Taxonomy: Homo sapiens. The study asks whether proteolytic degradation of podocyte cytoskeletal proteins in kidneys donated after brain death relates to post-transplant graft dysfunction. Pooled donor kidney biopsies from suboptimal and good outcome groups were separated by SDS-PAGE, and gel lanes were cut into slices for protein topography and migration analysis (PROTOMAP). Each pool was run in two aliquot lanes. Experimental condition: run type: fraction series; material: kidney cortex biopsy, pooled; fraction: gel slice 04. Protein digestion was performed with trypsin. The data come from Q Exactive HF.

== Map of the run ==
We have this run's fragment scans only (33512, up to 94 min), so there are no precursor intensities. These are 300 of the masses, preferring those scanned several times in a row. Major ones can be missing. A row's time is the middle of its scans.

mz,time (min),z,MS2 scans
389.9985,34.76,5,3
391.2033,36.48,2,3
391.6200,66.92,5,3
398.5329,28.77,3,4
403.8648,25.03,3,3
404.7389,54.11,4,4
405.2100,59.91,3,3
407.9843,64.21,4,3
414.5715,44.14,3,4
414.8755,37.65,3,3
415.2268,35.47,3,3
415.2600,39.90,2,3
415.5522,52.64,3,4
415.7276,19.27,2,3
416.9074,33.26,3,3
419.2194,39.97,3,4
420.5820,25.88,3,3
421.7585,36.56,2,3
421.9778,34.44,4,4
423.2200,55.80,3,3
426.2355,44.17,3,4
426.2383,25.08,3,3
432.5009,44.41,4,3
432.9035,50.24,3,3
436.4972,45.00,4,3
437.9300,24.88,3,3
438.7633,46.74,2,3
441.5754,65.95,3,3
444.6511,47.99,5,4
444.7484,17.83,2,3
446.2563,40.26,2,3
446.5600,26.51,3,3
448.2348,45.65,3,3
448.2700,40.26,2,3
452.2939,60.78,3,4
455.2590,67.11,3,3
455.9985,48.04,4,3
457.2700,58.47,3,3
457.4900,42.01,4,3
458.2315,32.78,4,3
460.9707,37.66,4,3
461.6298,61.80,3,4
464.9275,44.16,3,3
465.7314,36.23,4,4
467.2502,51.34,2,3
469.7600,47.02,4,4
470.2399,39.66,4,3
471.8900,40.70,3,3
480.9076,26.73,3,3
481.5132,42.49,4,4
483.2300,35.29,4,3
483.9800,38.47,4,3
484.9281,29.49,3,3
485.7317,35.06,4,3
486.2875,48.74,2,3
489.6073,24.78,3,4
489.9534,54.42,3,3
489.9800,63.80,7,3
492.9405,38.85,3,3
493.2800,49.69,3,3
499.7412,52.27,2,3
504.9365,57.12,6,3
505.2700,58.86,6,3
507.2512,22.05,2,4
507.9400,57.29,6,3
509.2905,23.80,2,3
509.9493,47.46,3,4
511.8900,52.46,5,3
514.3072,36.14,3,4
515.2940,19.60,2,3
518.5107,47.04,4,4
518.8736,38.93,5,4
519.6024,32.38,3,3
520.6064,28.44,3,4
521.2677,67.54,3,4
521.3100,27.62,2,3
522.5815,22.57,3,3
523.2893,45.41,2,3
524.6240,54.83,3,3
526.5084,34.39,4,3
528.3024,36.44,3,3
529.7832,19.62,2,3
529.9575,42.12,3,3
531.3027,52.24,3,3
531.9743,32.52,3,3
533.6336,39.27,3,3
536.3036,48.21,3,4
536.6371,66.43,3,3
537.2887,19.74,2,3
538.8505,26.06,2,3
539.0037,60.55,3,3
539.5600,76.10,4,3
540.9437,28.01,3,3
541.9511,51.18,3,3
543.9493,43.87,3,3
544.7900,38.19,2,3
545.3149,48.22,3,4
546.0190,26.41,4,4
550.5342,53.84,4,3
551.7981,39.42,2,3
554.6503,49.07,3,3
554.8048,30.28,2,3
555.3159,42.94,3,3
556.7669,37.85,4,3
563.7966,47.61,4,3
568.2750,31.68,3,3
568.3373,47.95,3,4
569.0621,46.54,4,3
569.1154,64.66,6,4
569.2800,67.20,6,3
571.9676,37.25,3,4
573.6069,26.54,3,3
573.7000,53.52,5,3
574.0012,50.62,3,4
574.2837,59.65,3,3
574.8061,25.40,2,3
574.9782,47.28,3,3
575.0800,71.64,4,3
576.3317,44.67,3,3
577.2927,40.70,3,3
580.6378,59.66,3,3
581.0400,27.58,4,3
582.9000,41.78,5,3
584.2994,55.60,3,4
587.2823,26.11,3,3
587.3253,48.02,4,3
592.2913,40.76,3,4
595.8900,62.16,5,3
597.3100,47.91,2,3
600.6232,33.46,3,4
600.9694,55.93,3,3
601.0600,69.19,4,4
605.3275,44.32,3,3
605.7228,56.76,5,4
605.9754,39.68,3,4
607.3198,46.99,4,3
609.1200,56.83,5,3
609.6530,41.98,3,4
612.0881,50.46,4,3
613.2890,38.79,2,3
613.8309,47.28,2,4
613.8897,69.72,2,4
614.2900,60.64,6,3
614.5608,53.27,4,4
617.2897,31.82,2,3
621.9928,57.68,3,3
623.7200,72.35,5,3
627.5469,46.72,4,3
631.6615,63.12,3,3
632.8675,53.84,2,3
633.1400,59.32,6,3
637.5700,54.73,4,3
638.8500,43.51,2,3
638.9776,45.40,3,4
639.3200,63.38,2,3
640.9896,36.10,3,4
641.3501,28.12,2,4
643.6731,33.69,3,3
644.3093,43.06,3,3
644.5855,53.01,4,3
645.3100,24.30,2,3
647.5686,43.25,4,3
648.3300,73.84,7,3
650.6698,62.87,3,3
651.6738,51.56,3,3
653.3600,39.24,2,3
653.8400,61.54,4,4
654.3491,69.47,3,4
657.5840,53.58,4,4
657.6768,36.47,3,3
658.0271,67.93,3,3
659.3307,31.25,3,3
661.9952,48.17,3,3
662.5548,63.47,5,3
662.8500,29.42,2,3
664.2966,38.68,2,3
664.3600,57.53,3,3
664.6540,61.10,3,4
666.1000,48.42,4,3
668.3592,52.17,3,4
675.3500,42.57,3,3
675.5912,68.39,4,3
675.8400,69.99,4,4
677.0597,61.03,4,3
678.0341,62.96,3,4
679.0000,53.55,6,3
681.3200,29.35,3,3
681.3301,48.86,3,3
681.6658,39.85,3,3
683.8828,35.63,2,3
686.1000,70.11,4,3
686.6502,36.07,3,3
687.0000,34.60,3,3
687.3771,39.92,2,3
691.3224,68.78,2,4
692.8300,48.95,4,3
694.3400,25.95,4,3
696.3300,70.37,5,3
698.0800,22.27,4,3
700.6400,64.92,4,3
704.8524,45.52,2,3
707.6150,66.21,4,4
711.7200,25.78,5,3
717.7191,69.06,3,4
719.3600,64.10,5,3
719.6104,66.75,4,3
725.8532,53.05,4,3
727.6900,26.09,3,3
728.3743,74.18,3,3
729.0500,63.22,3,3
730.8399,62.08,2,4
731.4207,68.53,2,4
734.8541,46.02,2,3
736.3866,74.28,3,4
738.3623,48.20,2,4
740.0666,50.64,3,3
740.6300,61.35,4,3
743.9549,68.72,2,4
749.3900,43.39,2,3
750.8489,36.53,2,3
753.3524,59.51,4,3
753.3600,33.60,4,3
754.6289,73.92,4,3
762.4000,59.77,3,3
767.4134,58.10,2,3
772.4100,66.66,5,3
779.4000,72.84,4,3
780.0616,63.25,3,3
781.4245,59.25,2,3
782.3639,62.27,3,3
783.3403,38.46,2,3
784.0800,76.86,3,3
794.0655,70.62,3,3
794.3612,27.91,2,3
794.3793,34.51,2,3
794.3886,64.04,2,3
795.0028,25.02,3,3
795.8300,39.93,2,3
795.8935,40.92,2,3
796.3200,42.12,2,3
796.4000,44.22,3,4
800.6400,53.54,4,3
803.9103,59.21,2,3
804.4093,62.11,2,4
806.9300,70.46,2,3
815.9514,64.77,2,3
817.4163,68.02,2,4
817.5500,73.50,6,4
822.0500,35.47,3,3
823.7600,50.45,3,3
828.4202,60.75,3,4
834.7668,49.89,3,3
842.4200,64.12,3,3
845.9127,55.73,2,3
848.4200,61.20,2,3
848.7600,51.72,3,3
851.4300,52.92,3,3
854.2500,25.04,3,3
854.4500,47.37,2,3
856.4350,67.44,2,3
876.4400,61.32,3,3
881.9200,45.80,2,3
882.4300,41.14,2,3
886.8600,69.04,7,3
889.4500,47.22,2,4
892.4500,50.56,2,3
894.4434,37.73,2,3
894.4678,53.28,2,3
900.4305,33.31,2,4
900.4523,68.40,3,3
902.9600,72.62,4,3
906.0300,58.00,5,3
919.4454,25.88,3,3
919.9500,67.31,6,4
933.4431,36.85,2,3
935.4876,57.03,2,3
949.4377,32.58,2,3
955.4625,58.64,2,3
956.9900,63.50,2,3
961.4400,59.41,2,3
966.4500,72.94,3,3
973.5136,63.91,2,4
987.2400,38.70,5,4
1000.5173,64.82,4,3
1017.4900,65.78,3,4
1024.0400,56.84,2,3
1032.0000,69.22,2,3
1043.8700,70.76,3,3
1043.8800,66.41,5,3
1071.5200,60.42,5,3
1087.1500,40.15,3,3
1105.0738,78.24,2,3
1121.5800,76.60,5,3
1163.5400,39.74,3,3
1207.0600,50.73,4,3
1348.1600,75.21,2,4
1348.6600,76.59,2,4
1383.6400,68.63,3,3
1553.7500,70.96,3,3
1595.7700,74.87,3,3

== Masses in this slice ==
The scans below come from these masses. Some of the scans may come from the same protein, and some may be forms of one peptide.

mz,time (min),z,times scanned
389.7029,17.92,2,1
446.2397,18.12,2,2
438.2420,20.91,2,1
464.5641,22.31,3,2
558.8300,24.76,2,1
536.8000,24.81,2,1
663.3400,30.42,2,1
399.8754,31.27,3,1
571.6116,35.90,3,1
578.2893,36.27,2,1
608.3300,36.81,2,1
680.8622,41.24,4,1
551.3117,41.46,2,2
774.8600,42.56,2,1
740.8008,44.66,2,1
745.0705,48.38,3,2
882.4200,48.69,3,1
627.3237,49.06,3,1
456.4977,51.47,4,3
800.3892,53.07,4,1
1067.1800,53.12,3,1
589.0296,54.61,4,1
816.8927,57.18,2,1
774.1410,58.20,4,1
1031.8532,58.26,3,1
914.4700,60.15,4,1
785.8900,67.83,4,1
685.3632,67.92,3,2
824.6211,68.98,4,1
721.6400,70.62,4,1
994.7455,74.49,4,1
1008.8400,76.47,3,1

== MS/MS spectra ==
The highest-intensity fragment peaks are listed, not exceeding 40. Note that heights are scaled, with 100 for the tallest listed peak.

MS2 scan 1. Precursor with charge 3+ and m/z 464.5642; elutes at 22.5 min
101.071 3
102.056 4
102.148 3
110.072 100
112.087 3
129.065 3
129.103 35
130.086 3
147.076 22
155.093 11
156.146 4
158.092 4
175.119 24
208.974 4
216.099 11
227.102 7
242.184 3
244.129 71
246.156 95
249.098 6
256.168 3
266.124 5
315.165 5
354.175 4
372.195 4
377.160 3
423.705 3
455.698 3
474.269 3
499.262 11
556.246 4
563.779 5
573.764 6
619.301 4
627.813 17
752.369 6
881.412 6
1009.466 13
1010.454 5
Top candidate: HQEHRTEIDAR
Match confidence: very high
Source protein: Spectrin alpha chain, non-erythrocytic 1 (SPTAN1, Q13813)
Peak assignments:
* 110.072 = imm(H)
* 246.156 = y2+
* 175.119 = y1+
* 627.813 = y10++
* 499.262 = y8++
* 249.098 = b2-NH3+
* 573.764 = b9++
* 563.779 = y9++
* 266.124 = b2+
* 158.092 = y1-NH3+
* 619.301 = y10-NH3++
* 102.056 = imm(E)
* 377.160 = b3-H2O+
* 112.087 = imm(R-NH3)
* 474.269 = y4+
* 101.071 = imm(Q)

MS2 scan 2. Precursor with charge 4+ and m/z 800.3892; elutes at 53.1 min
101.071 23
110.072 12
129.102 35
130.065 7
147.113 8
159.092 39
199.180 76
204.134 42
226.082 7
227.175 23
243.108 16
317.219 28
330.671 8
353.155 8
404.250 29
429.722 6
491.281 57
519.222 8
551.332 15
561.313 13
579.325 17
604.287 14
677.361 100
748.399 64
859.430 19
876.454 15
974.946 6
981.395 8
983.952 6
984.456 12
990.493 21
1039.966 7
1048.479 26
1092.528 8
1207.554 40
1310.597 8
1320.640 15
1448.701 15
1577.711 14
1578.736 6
Top candidate: LIQSHPESAEDLQEKC(+57.02)TELNQAWSSLGK
Match confidence: very high
Source protein: Spectrin alpha chain, non-erythrocytic 1 (SPTAN1, Q13813)
Peak assignments:
* 677.361 = y6+
* 199.180 = a2+
* 748.399 = y7+
* 491.281 = y5+
* 204.134 = y2+
* 1207.554 = b11+
* 159.092 = imm(W)
* 129.102 = y1-H2O+
* 404.250 = y4+
* 317.219 = y3+
* 1048.479 = b18++
* 227.175 = b2+
* 101.071 = imm(Q)
* 990.493 = y9+
* 859.430 = y8-NH3+
* 579.325 = b5+
* 243.108 = NQ internal
* 1320.640 = b12+
* 551.332 = a5+
* 1448.701 = b13+
* 876.454 = y8+
* 604.287 = b11++
* 561.313 = b5-H2O+
* 110.072 = imm(H)
* 984.456 = b17++ M+1
* 1092.528 = b10+
* 1310.597 = y23++
* 353.155 = QSH internal
* 519.222 = EKC(+57.02)T internal
* 330.671 = y6-NH3++
* 147.113 = y1+
* 1039.966 = b18-NH3++
* 429.722 = y8-H2O++
* 983.952 = b17++
* 974.946 = b17-H2O++

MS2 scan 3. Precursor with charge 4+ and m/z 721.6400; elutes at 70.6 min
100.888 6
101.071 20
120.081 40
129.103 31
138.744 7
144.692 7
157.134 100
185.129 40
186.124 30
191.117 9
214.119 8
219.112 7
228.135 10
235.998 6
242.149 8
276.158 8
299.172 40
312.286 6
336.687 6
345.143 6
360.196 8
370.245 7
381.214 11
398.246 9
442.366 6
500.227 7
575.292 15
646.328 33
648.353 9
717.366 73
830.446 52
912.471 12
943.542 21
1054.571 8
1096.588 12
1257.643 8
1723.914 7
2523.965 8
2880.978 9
Top candidate: AINVQEEKIAALQAFADQLIAAGHYAK
Match confidence: high
Source protein: Spectrin alpha chain, non-erythrocytic 1 (SPTAN1, Q13813)
Peak assignments:
* 157.134 = a2+
* 717.366 = y7+
* 830.446 = y8+
* 185.129 = b2+
* 120.081 = imm(F)
* 299.172 = b3+
* 646.328 = y6+
* 129.103 = y1-H2O+
* 186.124 = NV-CO internal
* 943.542 = y9+
* 101.071 = imm(Q)
* 575.292 = y5+
* 912.471 = b8+
* 1096.588 = b10+
* 381.214 = y3+
* 228.135 = IN internal
* 398.246 = b4+
* 191.117 = AF-CO internal
* 1054.571 = y10-NH3+
* 214.119 = NV internal
* 1257.643 = y12+
* 242.149 = LQ internal
* 219.112 = AF internal
* 370.245 = a4+

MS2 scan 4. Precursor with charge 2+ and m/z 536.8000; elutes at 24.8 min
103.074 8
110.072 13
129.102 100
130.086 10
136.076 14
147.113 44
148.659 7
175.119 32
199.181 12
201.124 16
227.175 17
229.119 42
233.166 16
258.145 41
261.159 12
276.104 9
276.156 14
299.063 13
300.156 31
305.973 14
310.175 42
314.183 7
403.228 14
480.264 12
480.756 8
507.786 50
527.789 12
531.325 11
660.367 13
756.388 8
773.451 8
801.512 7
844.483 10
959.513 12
Top candidate: IDALEKAGQK
Match confidence: high
Source protein: Spectrin alpha chain, non-erythrocytic 1 (SPTAN1, Q13813)
Peak assignments:
* 129.102 = y1-H2O+
* 147.113 = y1+
* 229.119 = b2+
* 258.145 = y2-NH3+
* 300.156 = b3+
* 201.124 = a2+
* 403.228 = y4+
* 660.367 = y6+
* 959.513 = y9+
* 480.264 = y9++
* 531.325 = y5+
* 844.483 = y8+
* 130.086 = y1-NH3+
* 773.451 = y7+
* 314.183 = y3-H2O+

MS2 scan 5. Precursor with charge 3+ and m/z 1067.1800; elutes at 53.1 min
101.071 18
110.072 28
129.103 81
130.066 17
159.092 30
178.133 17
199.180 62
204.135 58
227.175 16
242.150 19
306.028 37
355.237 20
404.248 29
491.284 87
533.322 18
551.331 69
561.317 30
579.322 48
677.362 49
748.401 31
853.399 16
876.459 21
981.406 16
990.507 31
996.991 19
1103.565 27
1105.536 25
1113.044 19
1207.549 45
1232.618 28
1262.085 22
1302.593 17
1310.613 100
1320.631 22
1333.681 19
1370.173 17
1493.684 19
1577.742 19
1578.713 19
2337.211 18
Top candidate: LIQSHPESAEDLQEKC(+57.02)TELNQAWSSLGK as its M+1 isotope
Match confidence: high
Source protein: Spectrin alpha chain, non-erythrocytic 1 (SPTAN1, Q13813)
Peak assignments:
* 1310.613 = y23++
* 491.284 = y5+
* 129.103 = y1-H2O+
* 551.331 = a5+
* 199.180 = a2+
* 204.135 = y2+
* 677.362 = y6+
* 579.322 = b5+
* 1207.549 = b11+
* 990.507 = y9+
* 748.401 = y7+
* 561.317 = b5-H2O+
* 159.092 = imm(W)
* 404.248 = y4+
* 110.072 = imm(H)
* 1232.618 = y11+
* 1103.565 = y10+
* 1262.085 = y22++
* 1320.631 = b12+
* 876.459 = y8+
* 355.237 = b3+
* 242.150 = IQ internal
* 1333.681 = y12+
* 1577.742 = b14+
* 1493.684 = y13+
* 101.071 = imm(Q)
* 227.175 = b2+

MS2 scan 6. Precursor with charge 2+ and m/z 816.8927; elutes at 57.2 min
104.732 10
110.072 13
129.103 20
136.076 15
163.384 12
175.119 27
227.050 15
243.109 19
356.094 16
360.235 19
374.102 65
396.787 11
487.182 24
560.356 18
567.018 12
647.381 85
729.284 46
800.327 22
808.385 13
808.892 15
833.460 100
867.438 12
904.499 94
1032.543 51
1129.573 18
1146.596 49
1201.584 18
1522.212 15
Top candidate: C(+39.99)TELNQAWSSLGKR
Match confidence: moderate
Source protein: Spectrin alpha chain, non-erythrocytic 1 (SPTAN1, Q13813), if the peptide is right
Peak assignments:
* 833.460 = y7+
* 904.499 = y8+
* 647.381 = y6+
* 374.102 = b3+
* 1032.543 = y9+
* 1146.596 = y10+
* 729.284 = b6+
* 175.119 = y1+
* 487.182 = b4+
* 800.327 = b7+
* 243.109 = NQ internal
* 360.235 = y3+
* 560.356 = y5+
* 1129.573 = y10-NH3+
* 356.094 = b3-H2O+
* 808.892 = p-NH3++ M+1
* 227.050 = b2-H2O+
* 808.385 = p-NH3++

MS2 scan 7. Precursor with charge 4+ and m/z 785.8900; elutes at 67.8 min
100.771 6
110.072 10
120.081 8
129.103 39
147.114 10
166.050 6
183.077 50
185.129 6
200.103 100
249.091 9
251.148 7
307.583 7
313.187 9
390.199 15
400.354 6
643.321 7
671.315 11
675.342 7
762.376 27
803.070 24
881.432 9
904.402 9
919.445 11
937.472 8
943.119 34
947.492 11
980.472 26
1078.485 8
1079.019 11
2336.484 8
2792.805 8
Top candidate: AQLADSFHLQQFFRDSDELKSWVNEK as its M+2 isotope
Match confidence: low
Runners-up: AQLADSFHLQ(+0.98)QFFRDSDELKSWVNEK as its M+1 isotope [very low]; AQLADSFHLQQ(+0.98)FFRDSDELKSWVNEK as its M+1 isotope [very low]
The extra dalton could be deamidation or an isotope peak.
Source protein: Spectrin alpha chain, non-erythrocytic 1 (SPTAN1, Q13813), if the peptide is right
Peak assignments (first sequence):
* 200.103 = b2+
* 183.077 = b2-NH3+
* 129.103 = y1-H2O+
* 762.376 = y6+
* 980.472 = y24+++
* 390.199 = y3+
* 147.114 = y1+
* 110.072 = imm(H)
* 313.187 = b3+
* 120.081 = imm(F)
* 675.342 = y5+
* 251.148 = HL internal
* 185.129 = LA internal

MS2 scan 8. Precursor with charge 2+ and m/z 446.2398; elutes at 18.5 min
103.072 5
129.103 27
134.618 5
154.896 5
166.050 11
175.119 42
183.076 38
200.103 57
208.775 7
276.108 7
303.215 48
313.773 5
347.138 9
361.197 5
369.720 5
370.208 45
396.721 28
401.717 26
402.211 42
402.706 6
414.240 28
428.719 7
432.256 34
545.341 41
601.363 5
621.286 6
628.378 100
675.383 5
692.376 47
Top candidate: AQM(+15.99)IEKR
Match confidence: very high
Source protein: Spectrin alpha chain, non-erythrocytic 1 (SPTAN1, Q13813)
Peak assignments:
* 628.378 = y5-CH4SO+
* 200.103 = b2+
* 303.215 = y2+
* 692.376 = y5+
* 175.119 = y1+
* 402.211 = y6-NH3++
* 545.341 = y4+
* 183.076 = b2-NH3+
* 432.256 = y3+
* 414.240 = p-CH4SO++
* 401.717 = y6-H2O++
* 347.138 = b3+

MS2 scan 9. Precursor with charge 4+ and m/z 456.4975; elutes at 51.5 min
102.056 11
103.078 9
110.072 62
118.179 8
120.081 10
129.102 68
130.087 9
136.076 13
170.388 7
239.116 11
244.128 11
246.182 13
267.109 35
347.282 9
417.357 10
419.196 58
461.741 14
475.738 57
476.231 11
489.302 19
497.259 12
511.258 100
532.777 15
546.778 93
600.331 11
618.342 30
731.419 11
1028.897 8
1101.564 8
Top candidate: HEGLERDLAALEDKVK
Match confidence: very high
Source protein: Spectrin alpha chain, non-erythrocytic 1 (SPTAN1, Q13813)
Peak assignments:
* 511.258 = b9++
* 546.778 = b10++
* 129.102 = y1-H2O+
* 110.072 = imm(H)
* 419.196 = b7++
* 475.738 = b8++
* 267.109 = b2+
* 618.342 = y5+
* 489.302 = y4+
* 246.182 = y2+
* 600.331 = y5-H2O+
* 731.419 = y6+
* 244.128 = DK internal
* 102.056 = imm(E)
* 239.116 = a2+
* 130.087 = y1-NH3+

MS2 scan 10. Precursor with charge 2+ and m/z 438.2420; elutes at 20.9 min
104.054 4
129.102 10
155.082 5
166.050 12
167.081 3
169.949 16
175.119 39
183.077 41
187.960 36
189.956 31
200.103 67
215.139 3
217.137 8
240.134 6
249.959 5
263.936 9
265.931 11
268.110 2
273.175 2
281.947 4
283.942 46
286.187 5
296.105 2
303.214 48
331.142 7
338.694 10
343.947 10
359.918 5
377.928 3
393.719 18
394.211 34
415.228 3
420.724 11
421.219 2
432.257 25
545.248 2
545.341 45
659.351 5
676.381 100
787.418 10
Relative to scan 8, this peptide measures about 16.00 Da lighter. Recurring here: scan 8's b2+, y1+, y2+, y3+ and y4+. Moved by the same mass: that scan's b3+ to 331.142, y5+ to 676.381.
Top candidate: AQMIEKR
Match confidence: very high
Source protein: Spectrin alpha chain, non-erythrocytic 1 (SPTAN1, Q13813)
Peak assignments:
* 676.381 = y5+
* 200.103 = b2+
* 303.214 = y2+
* 545.341 = y4+
* 183.077 = b2-NH3+
* 175.119 = y1+
* 394.211 = y6-NH3++
* 432.257 = y3+
* 393.719 = y6-H2O++
* 787.418 = y6-NH3+
* 338.694 = y5++
* 331.142 = b3+
* 286.187 = y2-NH3+
* 659.351 = y5-NH3+
* 104.054 = imm(M)
* 415.228 = y3-NH3+
* 273.175 = y4++

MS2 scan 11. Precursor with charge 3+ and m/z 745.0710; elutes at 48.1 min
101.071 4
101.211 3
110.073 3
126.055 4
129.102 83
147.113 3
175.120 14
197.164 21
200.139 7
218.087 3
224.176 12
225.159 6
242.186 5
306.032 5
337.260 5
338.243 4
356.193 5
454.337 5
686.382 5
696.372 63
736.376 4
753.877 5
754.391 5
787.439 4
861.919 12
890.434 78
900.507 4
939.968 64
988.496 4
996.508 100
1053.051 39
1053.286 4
Top candidate: KLLVGSEDYGRDLTGVQNLR
Match confidence: very high
Source protein: Spectrin alpha chain, non-erythrocytic 1 (SPTAN1, Q13813)
Peak assignments:
* 996.508 = y18++
* 890.434 = y16++
* 939.968 = y17++
* 696.372 = y12++
* 1053.051 = y19++
* 175.120 = y1+
* 861.919 = y15++
* 224.176 = b2-H2O+
* 225.159 = b2-NH3+
* 242.186 = b2+
* 454.337 = b4+
* 753.877 = y13++
* 356.193 = QNL internal
* 337.260 = b3-H2O+
* 338.243 = b3-NH3+
* 988.496 = b9-NH3+
* 787.439 = y7+
* 101.071 = imm(Q)

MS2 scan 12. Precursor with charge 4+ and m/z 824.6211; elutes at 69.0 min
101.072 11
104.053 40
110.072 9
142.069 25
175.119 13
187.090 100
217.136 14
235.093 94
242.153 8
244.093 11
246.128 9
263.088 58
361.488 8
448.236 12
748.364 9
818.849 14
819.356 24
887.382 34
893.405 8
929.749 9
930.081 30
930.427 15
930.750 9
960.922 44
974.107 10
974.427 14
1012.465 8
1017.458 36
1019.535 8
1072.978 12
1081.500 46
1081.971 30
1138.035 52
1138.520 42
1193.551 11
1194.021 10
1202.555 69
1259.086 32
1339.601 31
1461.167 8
Top candidate: MMLDQC(+57.02)LELQLFHRDC(+57.02)EQAENWMAAR
Match confidence: very high
Source protein: Spectrin alpha chain, non-erythrocytic 1 (SPTAN1, Q13813)
Peak assignments:
* 235.093 = a2+
* 1202.555 = y19++
* 263.088 = b2+
* 1138.035 = y18++
* 1081.500 = y17++
* 960.922 = y15++
* 104.053 = imm(M)
* 1017.458 = y16++
* 887.382 = y14++
* 1259.086 = y20++
* 819.356 = y13++ M+1
* 930.427 = y8-H2O+
* 818.849 = y13++
* 175.119 = y1+
* 1072.978 = y17-NH3++
* 448.236 = y4+
* 101.072 = imm(Q)
* 1193.551 = y19-H2O++
* 244.093 = DQ internal
* 974.107 = y23+++
* 1194.021 = y19-NH3++
* 748.364 = y6+
* 110.072 = imm(H)

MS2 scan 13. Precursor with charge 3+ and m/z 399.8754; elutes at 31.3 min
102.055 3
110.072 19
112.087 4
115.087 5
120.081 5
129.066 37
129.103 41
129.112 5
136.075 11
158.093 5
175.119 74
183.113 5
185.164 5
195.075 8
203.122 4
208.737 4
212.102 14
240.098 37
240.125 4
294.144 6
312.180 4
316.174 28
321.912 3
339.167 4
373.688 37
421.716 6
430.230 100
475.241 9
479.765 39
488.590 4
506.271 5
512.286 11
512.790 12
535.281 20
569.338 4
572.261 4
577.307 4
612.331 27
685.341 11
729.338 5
Top candidate: (-17.03)-QQVLDRYHR
Match confidence: very high
Source protein: Spectrin alpha chain, non-erythrocytic 1 (SPTAN1, Q13813)
Peak assignments:
* 430.230 = y6++
* 175.119 = y1+
* 479.765 = y7++
* 373.688 = y5++
* 240.098 = b2+
* 316.174 = y4++
* 535.281 = y8-NH3++
* 110.072 = imm(H)
* 212.102 = a2+
* 136.075 = imm(Y)
* 475.241 = y3+
* 421.716 = y6-NH3++
* 729.338 = y5-NH3+
* 158.093 = y1-NH3+
* 129.112 = imm(R)
* 572.261 = DRYH internal
* 312.180 = y2+
* 112.087 = imm(R-NH3)
* 339.167 = b3+

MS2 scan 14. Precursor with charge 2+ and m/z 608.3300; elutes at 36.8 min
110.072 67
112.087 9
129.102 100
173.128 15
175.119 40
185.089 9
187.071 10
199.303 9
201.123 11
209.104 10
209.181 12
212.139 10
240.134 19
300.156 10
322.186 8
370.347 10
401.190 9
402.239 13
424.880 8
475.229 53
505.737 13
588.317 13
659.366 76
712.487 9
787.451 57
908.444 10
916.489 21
Top candidate: ADLEKAWVQR
Match confidence: very high
Source protein: Spectrin alpha chain, non-erythrocytic 1 (SPTAN1, Q13813)
Peak assignments:
* 659.366 = y5+
* 787.451 = y6+
* 175.119 = y1+
* 916.489 = y7+
* 402.239 = y3+
* 588.317 = y4+
* 300.156 = b3+
* 187.071 = b2+
* 112.087 = imm(R-NH3)

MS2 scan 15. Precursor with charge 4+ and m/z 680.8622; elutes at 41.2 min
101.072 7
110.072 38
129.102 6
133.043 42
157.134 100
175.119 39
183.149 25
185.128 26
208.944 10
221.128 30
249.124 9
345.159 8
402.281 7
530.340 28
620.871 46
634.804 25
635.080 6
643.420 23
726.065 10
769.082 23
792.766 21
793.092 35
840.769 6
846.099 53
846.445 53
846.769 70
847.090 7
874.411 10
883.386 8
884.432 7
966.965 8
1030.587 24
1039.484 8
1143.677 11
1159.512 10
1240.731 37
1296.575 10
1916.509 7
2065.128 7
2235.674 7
Top candidate: ALC(+57.02)AEADRLQQSHPLSATQIQVKR
Match confidence: high
Source protein: Spectrin alpha chain, non-erythrocytic 1 (SPTAN1, Q13813)
Peak assignments:
* 157.134 = a2+
* 846.099 = y22+++
* 620.871 = y11++
* 133.043 = imm(C(cam))
* 175.119 = y1+
* 110.072 = imm(H)
* 1240.731 = y11+
* 530.340 = y4+
* 185.128 = b2+
* 1030.587 = y9+
* 643.420 = y5+
* 769.082 = y20+++
* 792.766 = y21+++
* 1143.677 = y10+
* 726.065 = y19+++
* 345.159 = b3+
* 966.965 = b18-NH3++
* 402.281 = y3+
* 101.072 = imm(Q)

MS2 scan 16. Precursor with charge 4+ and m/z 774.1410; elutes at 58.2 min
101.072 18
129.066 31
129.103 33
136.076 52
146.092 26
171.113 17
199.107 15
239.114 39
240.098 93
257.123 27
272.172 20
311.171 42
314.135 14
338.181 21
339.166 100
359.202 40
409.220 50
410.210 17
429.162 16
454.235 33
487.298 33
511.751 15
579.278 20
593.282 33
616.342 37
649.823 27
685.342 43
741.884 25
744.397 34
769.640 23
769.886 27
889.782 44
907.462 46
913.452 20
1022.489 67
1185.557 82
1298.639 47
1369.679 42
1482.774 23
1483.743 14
Top candidate: QQVAPTDDETGKELVLALYDYQEKSPR
Match confidence: very high
Source protein: Spectrin alpha chain, non-erythrocytic 1 (SPTAN1, Q13813)
Peak assignments:
* 339.166 = b3-NH3+
* 240.098 = b2-NH3+
* 1185.557 = y9+
* 1022.489 = y8+
* 136.076 = imm(Y)
* 409.220 = b4-H2O+
* 1298.639 = y10+
* 907.462 = y7+
* 889.782 = y23+++
* 685.342 = y11++
* 1369.679 = y11+
* 359.202 = y3+
* 239.114 = b2-H2O+
* 616.342 = y5+
* 744.397 = y6+
* 454.235 = y7++
* 593.282 = y9++
* 487.298 = y4+
* 769.886 = p-NH3++++
* 257.123 = b2+
* 649.823 = y10++
* 741.884 = y12++
* 1482.774 = y12+
* 769.640 = p-H2O++++
* 338.181 = b3-H2O+
* 272.172 = y2+
* 913.452 = y24+++
* 101.072 = a1+
* 171.113 = VA internal
* 410.210 = b4-NH3+
* 429.162 = PTDD internal
* 511.751 = y8++
* 199.107 = PT internal
* 314.135 = PTD internal

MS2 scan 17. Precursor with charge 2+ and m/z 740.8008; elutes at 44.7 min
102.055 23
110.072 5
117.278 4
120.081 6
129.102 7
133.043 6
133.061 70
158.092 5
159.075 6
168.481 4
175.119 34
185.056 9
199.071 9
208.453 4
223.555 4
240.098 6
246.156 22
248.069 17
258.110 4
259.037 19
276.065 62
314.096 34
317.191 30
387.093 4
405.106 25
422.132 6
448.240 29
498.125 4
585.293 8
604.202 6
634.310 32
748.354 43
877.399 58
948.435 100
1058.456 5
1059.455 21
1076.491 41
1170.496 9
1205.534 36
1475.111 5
Top candidate: DC(+57.02)EQAENWMAAR
Match confidence: very high
Source protein: Spectrin alpha chain, non-erythrocytic 1 (SPTAN1, Q13813)
Peak assignments:
* 948.435 = y8+
* 276.065 = b2+
* 877.399 = y7+
* 748.354 = y6+
* 1076.491 = y9+
* 1205.534 = y10+
* 175.119 = y1+
* 634.310 = y5+
* 317.191 = y3+
* 405.106 = b3+
* 102.055 = imm(E)
* 246.156 = y2+
* 1059.455 = y9-NH3+
* 248.069 = a2+
* 133.043 = imm(C(cam))
* 604.202 = b5+
* 240.098 = EQ-H2O internal
* 158.092 = y1-NH3+
* 258.110 = EQ internal
* 387.093 = b3-H2O+

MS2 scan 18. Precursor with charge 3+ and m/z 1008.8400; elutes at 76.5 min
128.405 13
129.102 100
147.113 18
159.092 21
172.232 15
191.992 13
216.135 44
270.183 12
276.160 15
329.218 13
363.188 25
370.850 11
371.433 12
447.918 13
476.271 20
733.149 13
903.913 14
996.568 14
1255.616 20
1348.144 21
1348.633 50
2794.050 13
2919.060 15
Top candidate: SKLGESQTLQQFSRDVDEIEAWISEK as its M+1 isotope
Match confidence: very low
Runners-up: SKLGESQTLQ(+0.98)QFSRDVDEIEAWISEK [very low]; SKLGESQ(+0.98)TLQQFSRDVDEIEAWISEK [very low]; SKLGESQTLQQ(+0.98)FSRDVDEIEAWISEK [very low]
The extra dalton could be deamidation or an isotope peak.
Source protein: Spectrin alpha chain, non-erythrocytic 1 (SPTAN1, Q13813), if the peptide is right
Peak assignments (first sequence):
* 129.102 = y1-H2O+
* 216.135 = b2+
* 363.188 = y3+
* 1348.144 = y23++
* 159.092 = imm(W)
* 476.271 = y4+
* 147.113 = y1+
* 329.218 = b3+

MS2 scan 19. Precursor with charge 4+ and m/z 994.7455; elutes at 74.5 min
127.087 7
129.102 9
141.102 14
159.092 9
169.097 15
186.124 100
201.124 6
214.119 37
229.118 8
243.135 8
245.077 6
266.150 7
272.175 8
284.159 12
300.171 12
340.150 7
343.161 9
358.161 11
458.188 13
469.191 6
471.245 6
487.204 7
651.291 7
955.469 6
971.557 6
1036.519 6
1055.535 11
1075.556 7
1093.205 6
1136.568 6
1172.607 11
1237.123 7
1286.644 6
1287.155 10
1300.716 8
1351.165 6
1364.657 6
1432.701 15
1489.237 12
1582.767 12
Top candidate: NVEDIELWLYEVEGHLASDDYGKDLTNVQNLQKK
Match confidence: high
Source protein: Spectrin alpha chain, non-erythrocytic 1 (SPTAN1, Q13813)
Peak assignments:
* 186.124 = a2+
* 214.119 = b2+
* 1432.701 = y25++
* 458.188 = b4+
* 300.171 = LW internal
* 1489.237 = y26++
* 358.161 = EDI internal
* 1172.607 = y21++
* 1287.155 = y23++ M+1
* 159.092 = imm(W)
* 343.161 = b3+
* 129.102 = y1-H2O+
* 243.135 = IE internal
* 229.118 = VE internal
* 1300.716 = y11+
* 272.175 = LW-CO internal
* 1075.556 = y19++
* 487.204 = EDIE internal
* 340.150 = EDI-H2O internal
* 1237.123 = y22++
* 1351.165 = y24++
* 245.077 = ED internal
* 471.245 = DIEL internal
* 971.557 = y8+
* 201.124 = VE-CO internal
* 1286.644 = y23++
* 955.469 = y25+++

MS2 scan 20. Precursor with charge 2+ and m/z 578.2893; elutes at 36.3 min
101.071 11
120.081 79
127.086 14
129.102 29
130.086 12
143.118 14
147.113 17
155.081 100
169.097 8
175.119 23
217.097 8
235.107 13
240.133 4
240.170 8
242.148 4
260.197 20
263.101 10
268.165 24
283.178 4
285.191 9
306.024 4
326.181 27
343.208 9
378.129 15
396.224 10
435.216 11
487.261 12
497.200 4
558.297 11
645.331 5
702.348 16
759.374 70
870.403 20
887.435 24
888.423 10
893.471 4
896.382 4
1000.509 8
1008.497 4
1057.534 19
Top candidate: FDDFQKDLK
Match confidence: very high
Source protein: Spectrin alpha chain, non-erythrocytic 1 (SPTAN1, Q13813)
Peak assignments:
* 120.081 = imm(F)
* 129.102 = y1-H2O+
* 260.197 = y2+
* 147.113 = y1+
* 378.129 = b3+
* 235.107 = a2+
* 130.086 = y1-NH3+
* 101.071 = imm(Q)
* 263.101 = b2+
* 1008.497 = y8+
* 893.471 = y7+
* 896.382 = b7+

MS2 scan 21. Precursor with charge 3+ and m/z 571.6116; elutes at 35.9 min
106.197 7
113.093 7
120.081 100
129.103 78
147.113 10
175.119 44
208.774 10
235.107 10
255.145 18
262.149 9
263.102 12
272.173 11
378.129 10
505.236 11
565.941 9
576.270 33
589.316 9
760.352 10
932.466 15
Top candidate: FDDFQKDLKANESR
Match confidence: very high
Source protein: Spectrin alpha chain, non-erythrocytic 1 (SPTAN1, Q13813)
Peak assignments:
* 120.081 = imm(F)
* 175.119 = y1+
* 576.270 = y5+
* 932.466 = y8+
* 263.102 = b2+
* 505.236 = y4+
* 235.107 = a2+
* 378.129 = b3+
* 565.941 = p-NH3+++
* 262.149 = y2+

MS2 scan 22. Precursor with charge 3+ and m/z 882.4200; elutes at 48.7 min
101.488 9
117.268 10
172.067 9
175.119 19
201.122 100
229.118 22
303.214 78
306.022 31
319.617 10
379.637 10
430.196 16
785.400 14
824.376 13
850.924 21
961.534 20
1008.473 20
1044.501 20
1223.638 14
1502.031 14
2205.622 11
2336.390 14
Top candidate: DLNSQADSLMTSSAFDTSQVKDKR as its M+1 isotope
Match confidence: moderate
Runners-up: DLN(+0.98)SQADSLMTSSAFDTSQVKDKR [very low]; DLNSQ(+0.98)ADSLMTSSAFDTSQVKDKR [very low]
The extra dalton could be deamidation or an isotope peak.
Source protein: Spectrin alpha chain, non-erythrocytic 1 (SPTAN1, Q13813)
Peak assignments (first sequence):
* 201.122 = a2+
* 303.214 = y2+
* 229.118 = b2+
* 850.924 = y15++
* 1008.473 = y18++
* 961.534 = y8+
* 175.119 = y1+
* 430.196 = b4+
* 785.400 = y14++
* 1223.638 = y10+

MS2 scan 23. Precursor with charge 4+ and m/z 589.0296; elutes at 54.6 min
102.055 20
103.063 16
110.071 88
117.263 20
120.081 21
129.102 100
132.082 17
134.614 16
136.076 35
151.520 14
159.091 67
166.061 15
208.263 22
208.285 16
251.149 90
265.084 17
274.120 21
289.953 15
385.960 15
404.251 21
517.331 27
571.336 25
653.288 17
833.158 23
Top candidate: LHQFFRDMDDEESWIKEK
Match confidence: low
Source protein: Spectrin alpha chain, non-erythrocytic 1 (SPTAN1, Q13813), if the peptide is right
Peak assignments:
* 129.102 = y1-H2O+
* 251.149 = b2+
* 110.071 = imm(H)
* 159.091 = imm(W)
* 517.331 = y4+
* 120.081 = imm(F)
* 404.251 = y3+
* 274.120 = SW internal
* 102.055 = imm(E)
* 653.288 = b10++

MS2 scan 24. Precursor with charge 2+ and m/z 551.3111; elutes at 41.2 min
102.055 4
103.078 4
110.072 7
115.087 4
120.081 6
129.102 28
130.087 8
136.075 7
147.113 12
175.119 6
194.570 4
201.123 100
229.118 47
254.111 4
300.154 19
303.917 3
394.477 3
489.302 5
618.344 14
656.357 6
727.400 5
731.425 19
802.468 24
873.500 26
Against scan 9, this peptide measures about 721.35 Da lighter. The peaks in common include scan 9's y4+, y5+ and y6+.
Top candidate: DLAALEDKVK
Match confidence: very high
Source protein: Spectrin alpha chain, non-erythrocytic 1 (SPTAN1, Q13813)
Peak assignments:
* 201.123 = a2+
* 229.118 = b2+
* 129.102 = y1-H2O+
* 873.500 = y8+
* 802.468 = y7+
* 300.154 = b3+
* 731.425 = y6+
* 618.344 = y5+
* 147.113 = y1+
* 130.087 = y1-NH3+
* 489.302 = y4+
* 102.055 = imm(E)

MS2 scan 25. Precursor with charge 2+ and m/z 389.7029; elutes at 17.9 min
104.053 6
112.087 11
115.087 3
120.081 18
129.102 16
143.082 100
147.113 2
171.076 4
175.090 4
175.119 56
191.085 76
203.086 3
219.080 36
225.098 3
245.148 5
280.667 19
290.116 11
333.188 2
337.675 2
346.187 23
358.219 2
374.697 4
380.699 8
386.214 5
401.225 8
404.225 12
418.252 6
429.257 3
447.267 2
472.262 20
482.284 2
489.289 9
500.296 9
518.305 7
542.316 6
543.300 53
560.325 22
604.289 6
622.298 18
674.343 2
Top candidate: SMAASRR
Match confidence: very high
Source protein: Spectrin alpha chain, non-erythrocytic 1 (SPTAN1, Q13813)
Peak assignments:
* 143.082 = AA internal
* 191.085 = a2+
* 175.119 = y1+
* 543.300 = y5-NH3+
* 219.080 = b2+
* 346.187 = y6++
* 560.325 = y5+
* 472.262 = y4-NH3+
* 280.667 = y5++
* 112.087 = imm(R-NH3)
* 290.116 = b3+
* 489.289 = y4+
* 380.699 = p-H2O++
* 401.225 = y3-NH3+
* 104.053 = imm(M)
* 418.252 = y3+
* 542.316 = y5-H2O+
* 604.289 = b6+
* 386.214 = AASR internal
* 245.148 = y4++
* 175.090 = MA-CO internal
* 115.087 = AA-CO internal
* 203.086 = MA internal
* 674.343 = y6-NH3+
* 337.675 = y6-NH3++

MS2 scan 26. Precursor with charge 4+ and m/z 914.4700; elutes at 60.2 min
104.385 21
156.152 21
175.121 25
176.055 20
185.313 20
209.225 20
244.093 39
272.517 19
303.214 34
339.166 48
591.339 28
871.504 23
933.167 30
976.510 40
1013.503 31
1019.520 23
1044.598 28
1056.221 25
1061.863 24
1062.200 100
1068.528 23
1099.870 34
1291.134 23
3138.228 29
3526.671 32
Top candidate: ENLLEEQGSIALRQEQIDNQYHSLLELGEKR as its M+2 isotope
Match confidence: low
Runners-up: ENLLEEQGSIALRQEQIDN(+0.98)QYHSLLELGEKR as its M+1 isotope [very low]
The extra dalton could be deamidation or an isotope peak.
Source protein: a variant or close relative of Spectrin alpha chain, non-erythrocytic 1 (SPTAN1, Q13813), if the peptide is right
Peak assignments (first sequence):
* 1062.200 = y27+++ M+1
* 339.166 = b3-H2O+
* 976.510 = b17++
* 244.093 = b2+
* 303.214 = y2+
* 933.167 = y24+++
* 1044.598 = y9+
* 591.339 = y10++
* 175.121 = y1+
* 1061.863 = y27+++

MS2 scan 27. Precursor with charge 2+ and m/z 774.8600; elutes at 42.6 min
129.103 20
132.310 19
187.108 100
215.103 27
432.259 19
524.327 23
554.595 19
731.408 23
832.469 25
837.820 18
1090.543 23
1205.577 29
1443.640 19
Top candidate: DVEDEETWIREK
Match confidence: very high
Source protein: Spectrin alpha chain, non-erythrocytic 1 (SPTAN1, Q13813)
Peak assignments:
* 187.108 = a2+
* 1205.577 = y9+
* 215.103 = b2+
* 832.469 = y6+
* 731.408 = y5+
* 1090.543 = y8+
* 129.103 = y1-H2O+
* 432.259 = y3+

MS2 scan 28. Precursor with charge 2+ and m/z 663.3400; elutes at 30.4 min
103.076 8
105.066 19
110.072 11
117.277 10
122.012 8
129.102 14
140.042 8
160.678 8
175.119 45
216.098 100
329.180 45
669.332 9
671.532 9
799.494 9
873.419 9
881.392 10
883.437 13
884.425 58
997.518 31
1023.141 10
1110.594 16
Top candidate: SQLLGSAHEVQ(+0.98)R
Match confidence: high
Source protein: Spectrin alpha chain, non-erythrocytic 1 (SPTAN1, Q13813)
Peak assignments:
* 216.098 = b2+
* 884.425 = y8+
* 175.119 = y1+
* 329.180 = b3+
* 997.518 = y9+
* 1110.594 = y10+
* 110.072 = imm(H)
* 669.332 = y5+

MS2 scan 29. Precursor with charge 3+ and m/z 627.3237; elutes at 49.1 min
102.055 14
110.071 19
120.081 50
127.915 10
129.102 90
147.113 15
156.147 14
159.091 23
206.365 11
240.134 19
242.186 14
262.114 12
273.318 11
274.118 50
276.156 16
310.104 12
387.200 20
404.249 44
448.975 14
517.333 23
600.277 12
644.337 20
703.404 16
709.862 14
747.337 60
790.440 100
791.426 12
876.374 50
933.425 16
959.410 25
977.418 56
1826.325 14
Top candidate: FNRDVDETISWIKEK
Match confidence: very high
Source protein: Spectrin alpha chain, non-erythrocytic 1 (SPTAN1, Q13813)
Peak assignments:
* 790.440 = y6+
* 129.102 = y1-H2O+
* 747.337 = b6+
* 977.418 = b8+
* 120.081 = imm(F)
* 876.374 = b7+
* 274.118 = SW internal
* 404.249 = y3+
* 959.410 = b8-H2O+
* 159.091 = imm(W)
* 517.333 = y4+
* 387.200 = ISW internal
* 703.404 = y5+
* 276.156 = y2+
* 147.113 = y1+
* 242.186 = IK internal
* 102.055 = imm(E)
* 262.114 = b2+

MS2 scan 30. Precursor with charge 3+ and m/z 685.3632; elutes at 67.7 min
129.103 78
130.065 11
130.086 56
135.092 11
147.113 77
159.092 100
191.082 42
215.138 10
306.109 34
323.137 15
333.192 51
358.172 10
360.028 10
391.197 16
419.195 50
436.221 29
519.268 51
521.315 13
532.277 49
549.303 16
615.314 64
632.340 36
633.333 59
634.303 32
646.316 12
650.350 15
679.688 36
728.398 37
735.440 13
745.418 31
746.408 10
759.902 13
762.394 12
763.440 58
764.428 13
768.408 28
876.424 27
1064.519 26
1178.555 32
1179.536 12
Top candidate: KGDILTLLNSTNKDWWK + a sodium ion in place of a proton (+21.982 Da) (site open)
Match confidence: high
Source protein: Spectrin alpha chain, non-erythrocytic 1 (SPTAN1, Q13813)
Peak assignments:
* 159.092 = imm(W)
* 129.103 = y1-H2O+
* 147.113 = y1+
* 633.333 = b6-NH3+
* 763.440 = b7+
* 130.086 = y1-NH3+
* 519.268 = y3+
* 333.192 = y2+
* 419.195 = b4-NH3+
* 532.277 = b5-NH3+
* 679.688 = p-NH3+++
* 632.340 = b6-H2O+
* 306.109 = b3-NH3+
* 1178.555 = y9+
* 634.303 = y4+
* 745.418 = b7-H2O+
* 436.221 = b4+
* 768.408 = b14++
* 876.424 = y6+
* 1064.519 = y8+
* 549.303 = b5+
* 323.137 = b3+
* 650.350 = b6+
* 759.902 = b14-NH3++
* 735.440 = a7+
* 762.394 = y5+
* 646.316 = y10++
* 215.138 = LT internal
* 746.408 = b7-NH3+
* 358.172 = NKD internal

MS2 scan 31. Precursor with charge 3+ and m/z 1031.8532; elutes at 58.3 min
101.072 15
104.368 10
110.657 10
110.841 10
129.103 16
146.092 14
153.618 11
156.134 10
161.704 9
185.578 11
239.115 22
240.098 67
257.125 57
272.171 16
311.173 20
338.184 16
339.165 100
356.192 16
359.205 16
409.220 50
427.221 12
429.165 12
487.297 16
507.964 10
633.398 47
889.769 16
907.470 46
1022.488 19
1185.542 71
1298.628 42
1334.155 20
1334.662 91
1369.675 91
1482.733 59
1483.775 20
The same neutral mass as scan 16, in a different charge state and at about the same time. Shared peaks include scan 16's y2+, y3+, y4+, y7+, y8+, y9+, y10+ and y11+.
Top candidate: QQVAPTDDETGKELVLALYDYQEKSPR
Match confidence: high
Source protein: Spectrin alpha chain, non-erythrocytic 1 (SPTAN1, Q13813)
Peak assignments:
* 339.165 = b3-NH3+
* 1369.675 = y11+
* 1185.542 = y9+
* 240.098 = b2-NH3+
* 1482.733 = y12+
* 257.125 = b2+
* 409.220 = b4-H2O+
* 907.470 = y7+
* 1298.628 = y10+
* 239.115 = b2-H2O+
* 1334.155 = y23++
* 1022.488 = y8+
* 338.184 = b3-H2O+
* 272.171 = y2+
* 359.205 = y3+
* 487.297 = y4+
* 356.192 = b3+
* 101.072 = a1+

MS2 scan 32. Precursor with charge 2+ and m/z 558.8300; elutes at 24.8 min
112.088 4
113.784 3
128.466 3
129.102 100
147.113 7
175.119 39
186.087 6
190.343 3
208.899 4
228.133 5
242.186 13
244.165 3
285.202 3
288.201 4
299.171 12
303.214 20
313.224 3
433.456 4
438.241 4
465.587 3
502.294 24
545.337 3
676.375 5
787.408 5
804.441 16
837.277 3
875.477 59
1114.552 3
Compared with scan 10, this peptide measures about 241.18 Da heavier. Shared peaks include scan 10's y1+, y2+, y4+ and y5+.
Top candidate: LKAQMIEKR
Match confidence: very high
Source protein: Spectrin alpha chain, non-erythrocytic 1 (SPTAN1, Q13813)
Peak assignments:
* 875.477 = y7+
* 175.119 = y1+
* 502.294 = y8++
* 303.214 = y2+
* 804.441 = y6+
* 242.186 = b2+
* 787.408 = y6-NH3+
* 676.375 = y5+
* 438.241 = y7++
* 112.088 = imm(R-NH3)
* 545.337 = y4+
* 285.202 = y2-H2O+
* 313.224 = b3+

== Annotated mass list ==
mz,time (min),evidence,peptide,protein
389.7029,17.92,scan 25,SMAASRR,SPTAN1
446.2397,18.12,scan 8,AQM(+15.99)IEKR,SPTAN1
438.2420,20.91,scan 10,AQMIEKR,SPTAN1
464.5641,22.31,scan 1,HQEHRTEIDAR,SPTAN1
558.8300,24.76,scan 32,LKAQMIEKR,SPTAN1
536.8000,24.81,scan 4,IDALEKAGQK,SPTAN1
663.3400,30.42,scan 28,SQLLGSAHEVQ(+0.98)R,SPTAN1
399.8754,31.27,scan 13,(-17.03)-QQVLDRYHR,SPTAN1
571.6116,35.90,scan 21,FDDFQKDLKANESR,SPTAN1
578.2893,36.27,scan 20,FDDFQKDLK,SPTAN1
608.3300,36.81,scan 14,ADLEKAWVQR,SPTAN1
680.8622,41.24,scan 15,ALC(+57.02)AEADRLQQSHPLSATQIQVKR,SPTAN1
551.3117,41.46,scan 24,DLAALEDKVK,SPTAN1
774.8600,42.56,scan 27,DVEDEETWIREK,SPTAN1
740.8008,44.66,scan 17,DC(+57.02)EQAENWMAAR,SPTAN1
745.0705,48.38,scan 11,KLLVGSEDYGRDLTGVQNLR,SPTAN1
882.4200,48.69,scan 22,DLNSQADSLMTSSAFDTSQVKDKR as its M+1 isotope (uncertain),SPTAN1
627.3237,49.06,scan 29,FNRDVDETISWIKEK,SPTAN1
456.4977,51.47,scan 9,HEGLERDLAALEDKVK,SPTAN1
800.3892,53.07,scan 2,LIQSHPESAEDLQEKC(+57.02)TELNQAWSSLGK,SPTAN1
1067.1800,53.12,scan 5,LIQSHPESAEDLQEKC(+57.02)TELNQAWSSLGK as its M+1 isotope,SPTAN1
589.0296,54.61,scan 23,LHQFFRDMDDEESWIKEK (uncertain),"SPTAN1, if the peptide is right"
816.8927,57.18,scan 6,C(+39.99)TELNQAWSSLGKR (uncertain),"SPTAN1, if the peptide is right"
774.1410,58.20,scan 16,QQVAPTDDETGKELVLALYDYQEKSPR,SPTAN1
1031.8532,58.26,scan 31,QQVAPTDDETGKELVLALYDYQEKSPR,SPTAN1
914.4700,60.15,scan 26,ENLLEEQGSIALRQEQIDNQYHSLLELGEKR as its M+2 isotope (uncertain),"a variant or close relative of SPTAN1, if the peptide is right"
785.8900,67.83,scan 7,AQLADSFHLQQFFRDSDELKSWVNEK as its M+2 isotope (only a guess),"SPTAN1, if the peptide is right"
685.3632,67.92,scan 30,KGDILTLLNSTNKDWWK + a sodium ion in place of a proton (+21.982 Da) (site open),SPTAN1
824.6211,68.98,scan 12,MMLDQC(+57.02)LELQLFHRDC(+57.02)EQAENWMAAR,SPTAN1
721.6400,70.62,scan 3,AINVQEEKIAALQAFADQLIAAGHYAK,SPTAN1
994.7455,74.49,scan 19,NVEDIELWLYEVEGHLASDDYGKDLTNVQNLQKK,SPTAN1
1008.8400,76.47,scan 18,SKLGESQTLQQFSRDVDEIEAWISEK as its M+1 isotope (only a guess),"SPTAN1, if the peptide is right"

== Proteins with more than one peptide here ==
- Scans 1, 2, 3, 4, 5, 8, 9, 10, 11, 12, 13, 14, 15, 16, 17, 19, 20, 21, 22, 24, 25, 27, 28, 29, 30, 31 and 32: 24 peptides of Spectrin alpha chain, non-erythrocytic 1 (SPTAN1, Q13813). These scans cover residues 20-28, 260-274, 297-336, 628-637, 686-719, 792-803, 958-984, 990-1006, 1133-1146, 1226-1237, 1299-1326, 1381-1391, 1428-1437, 1439-1464, 1493-1519, 1536-1544, 1716-1739, 1751-1757 and 1784-1803 of its 2472 residues. Scans 6, 7, 18, 23 and 26 may belong here too.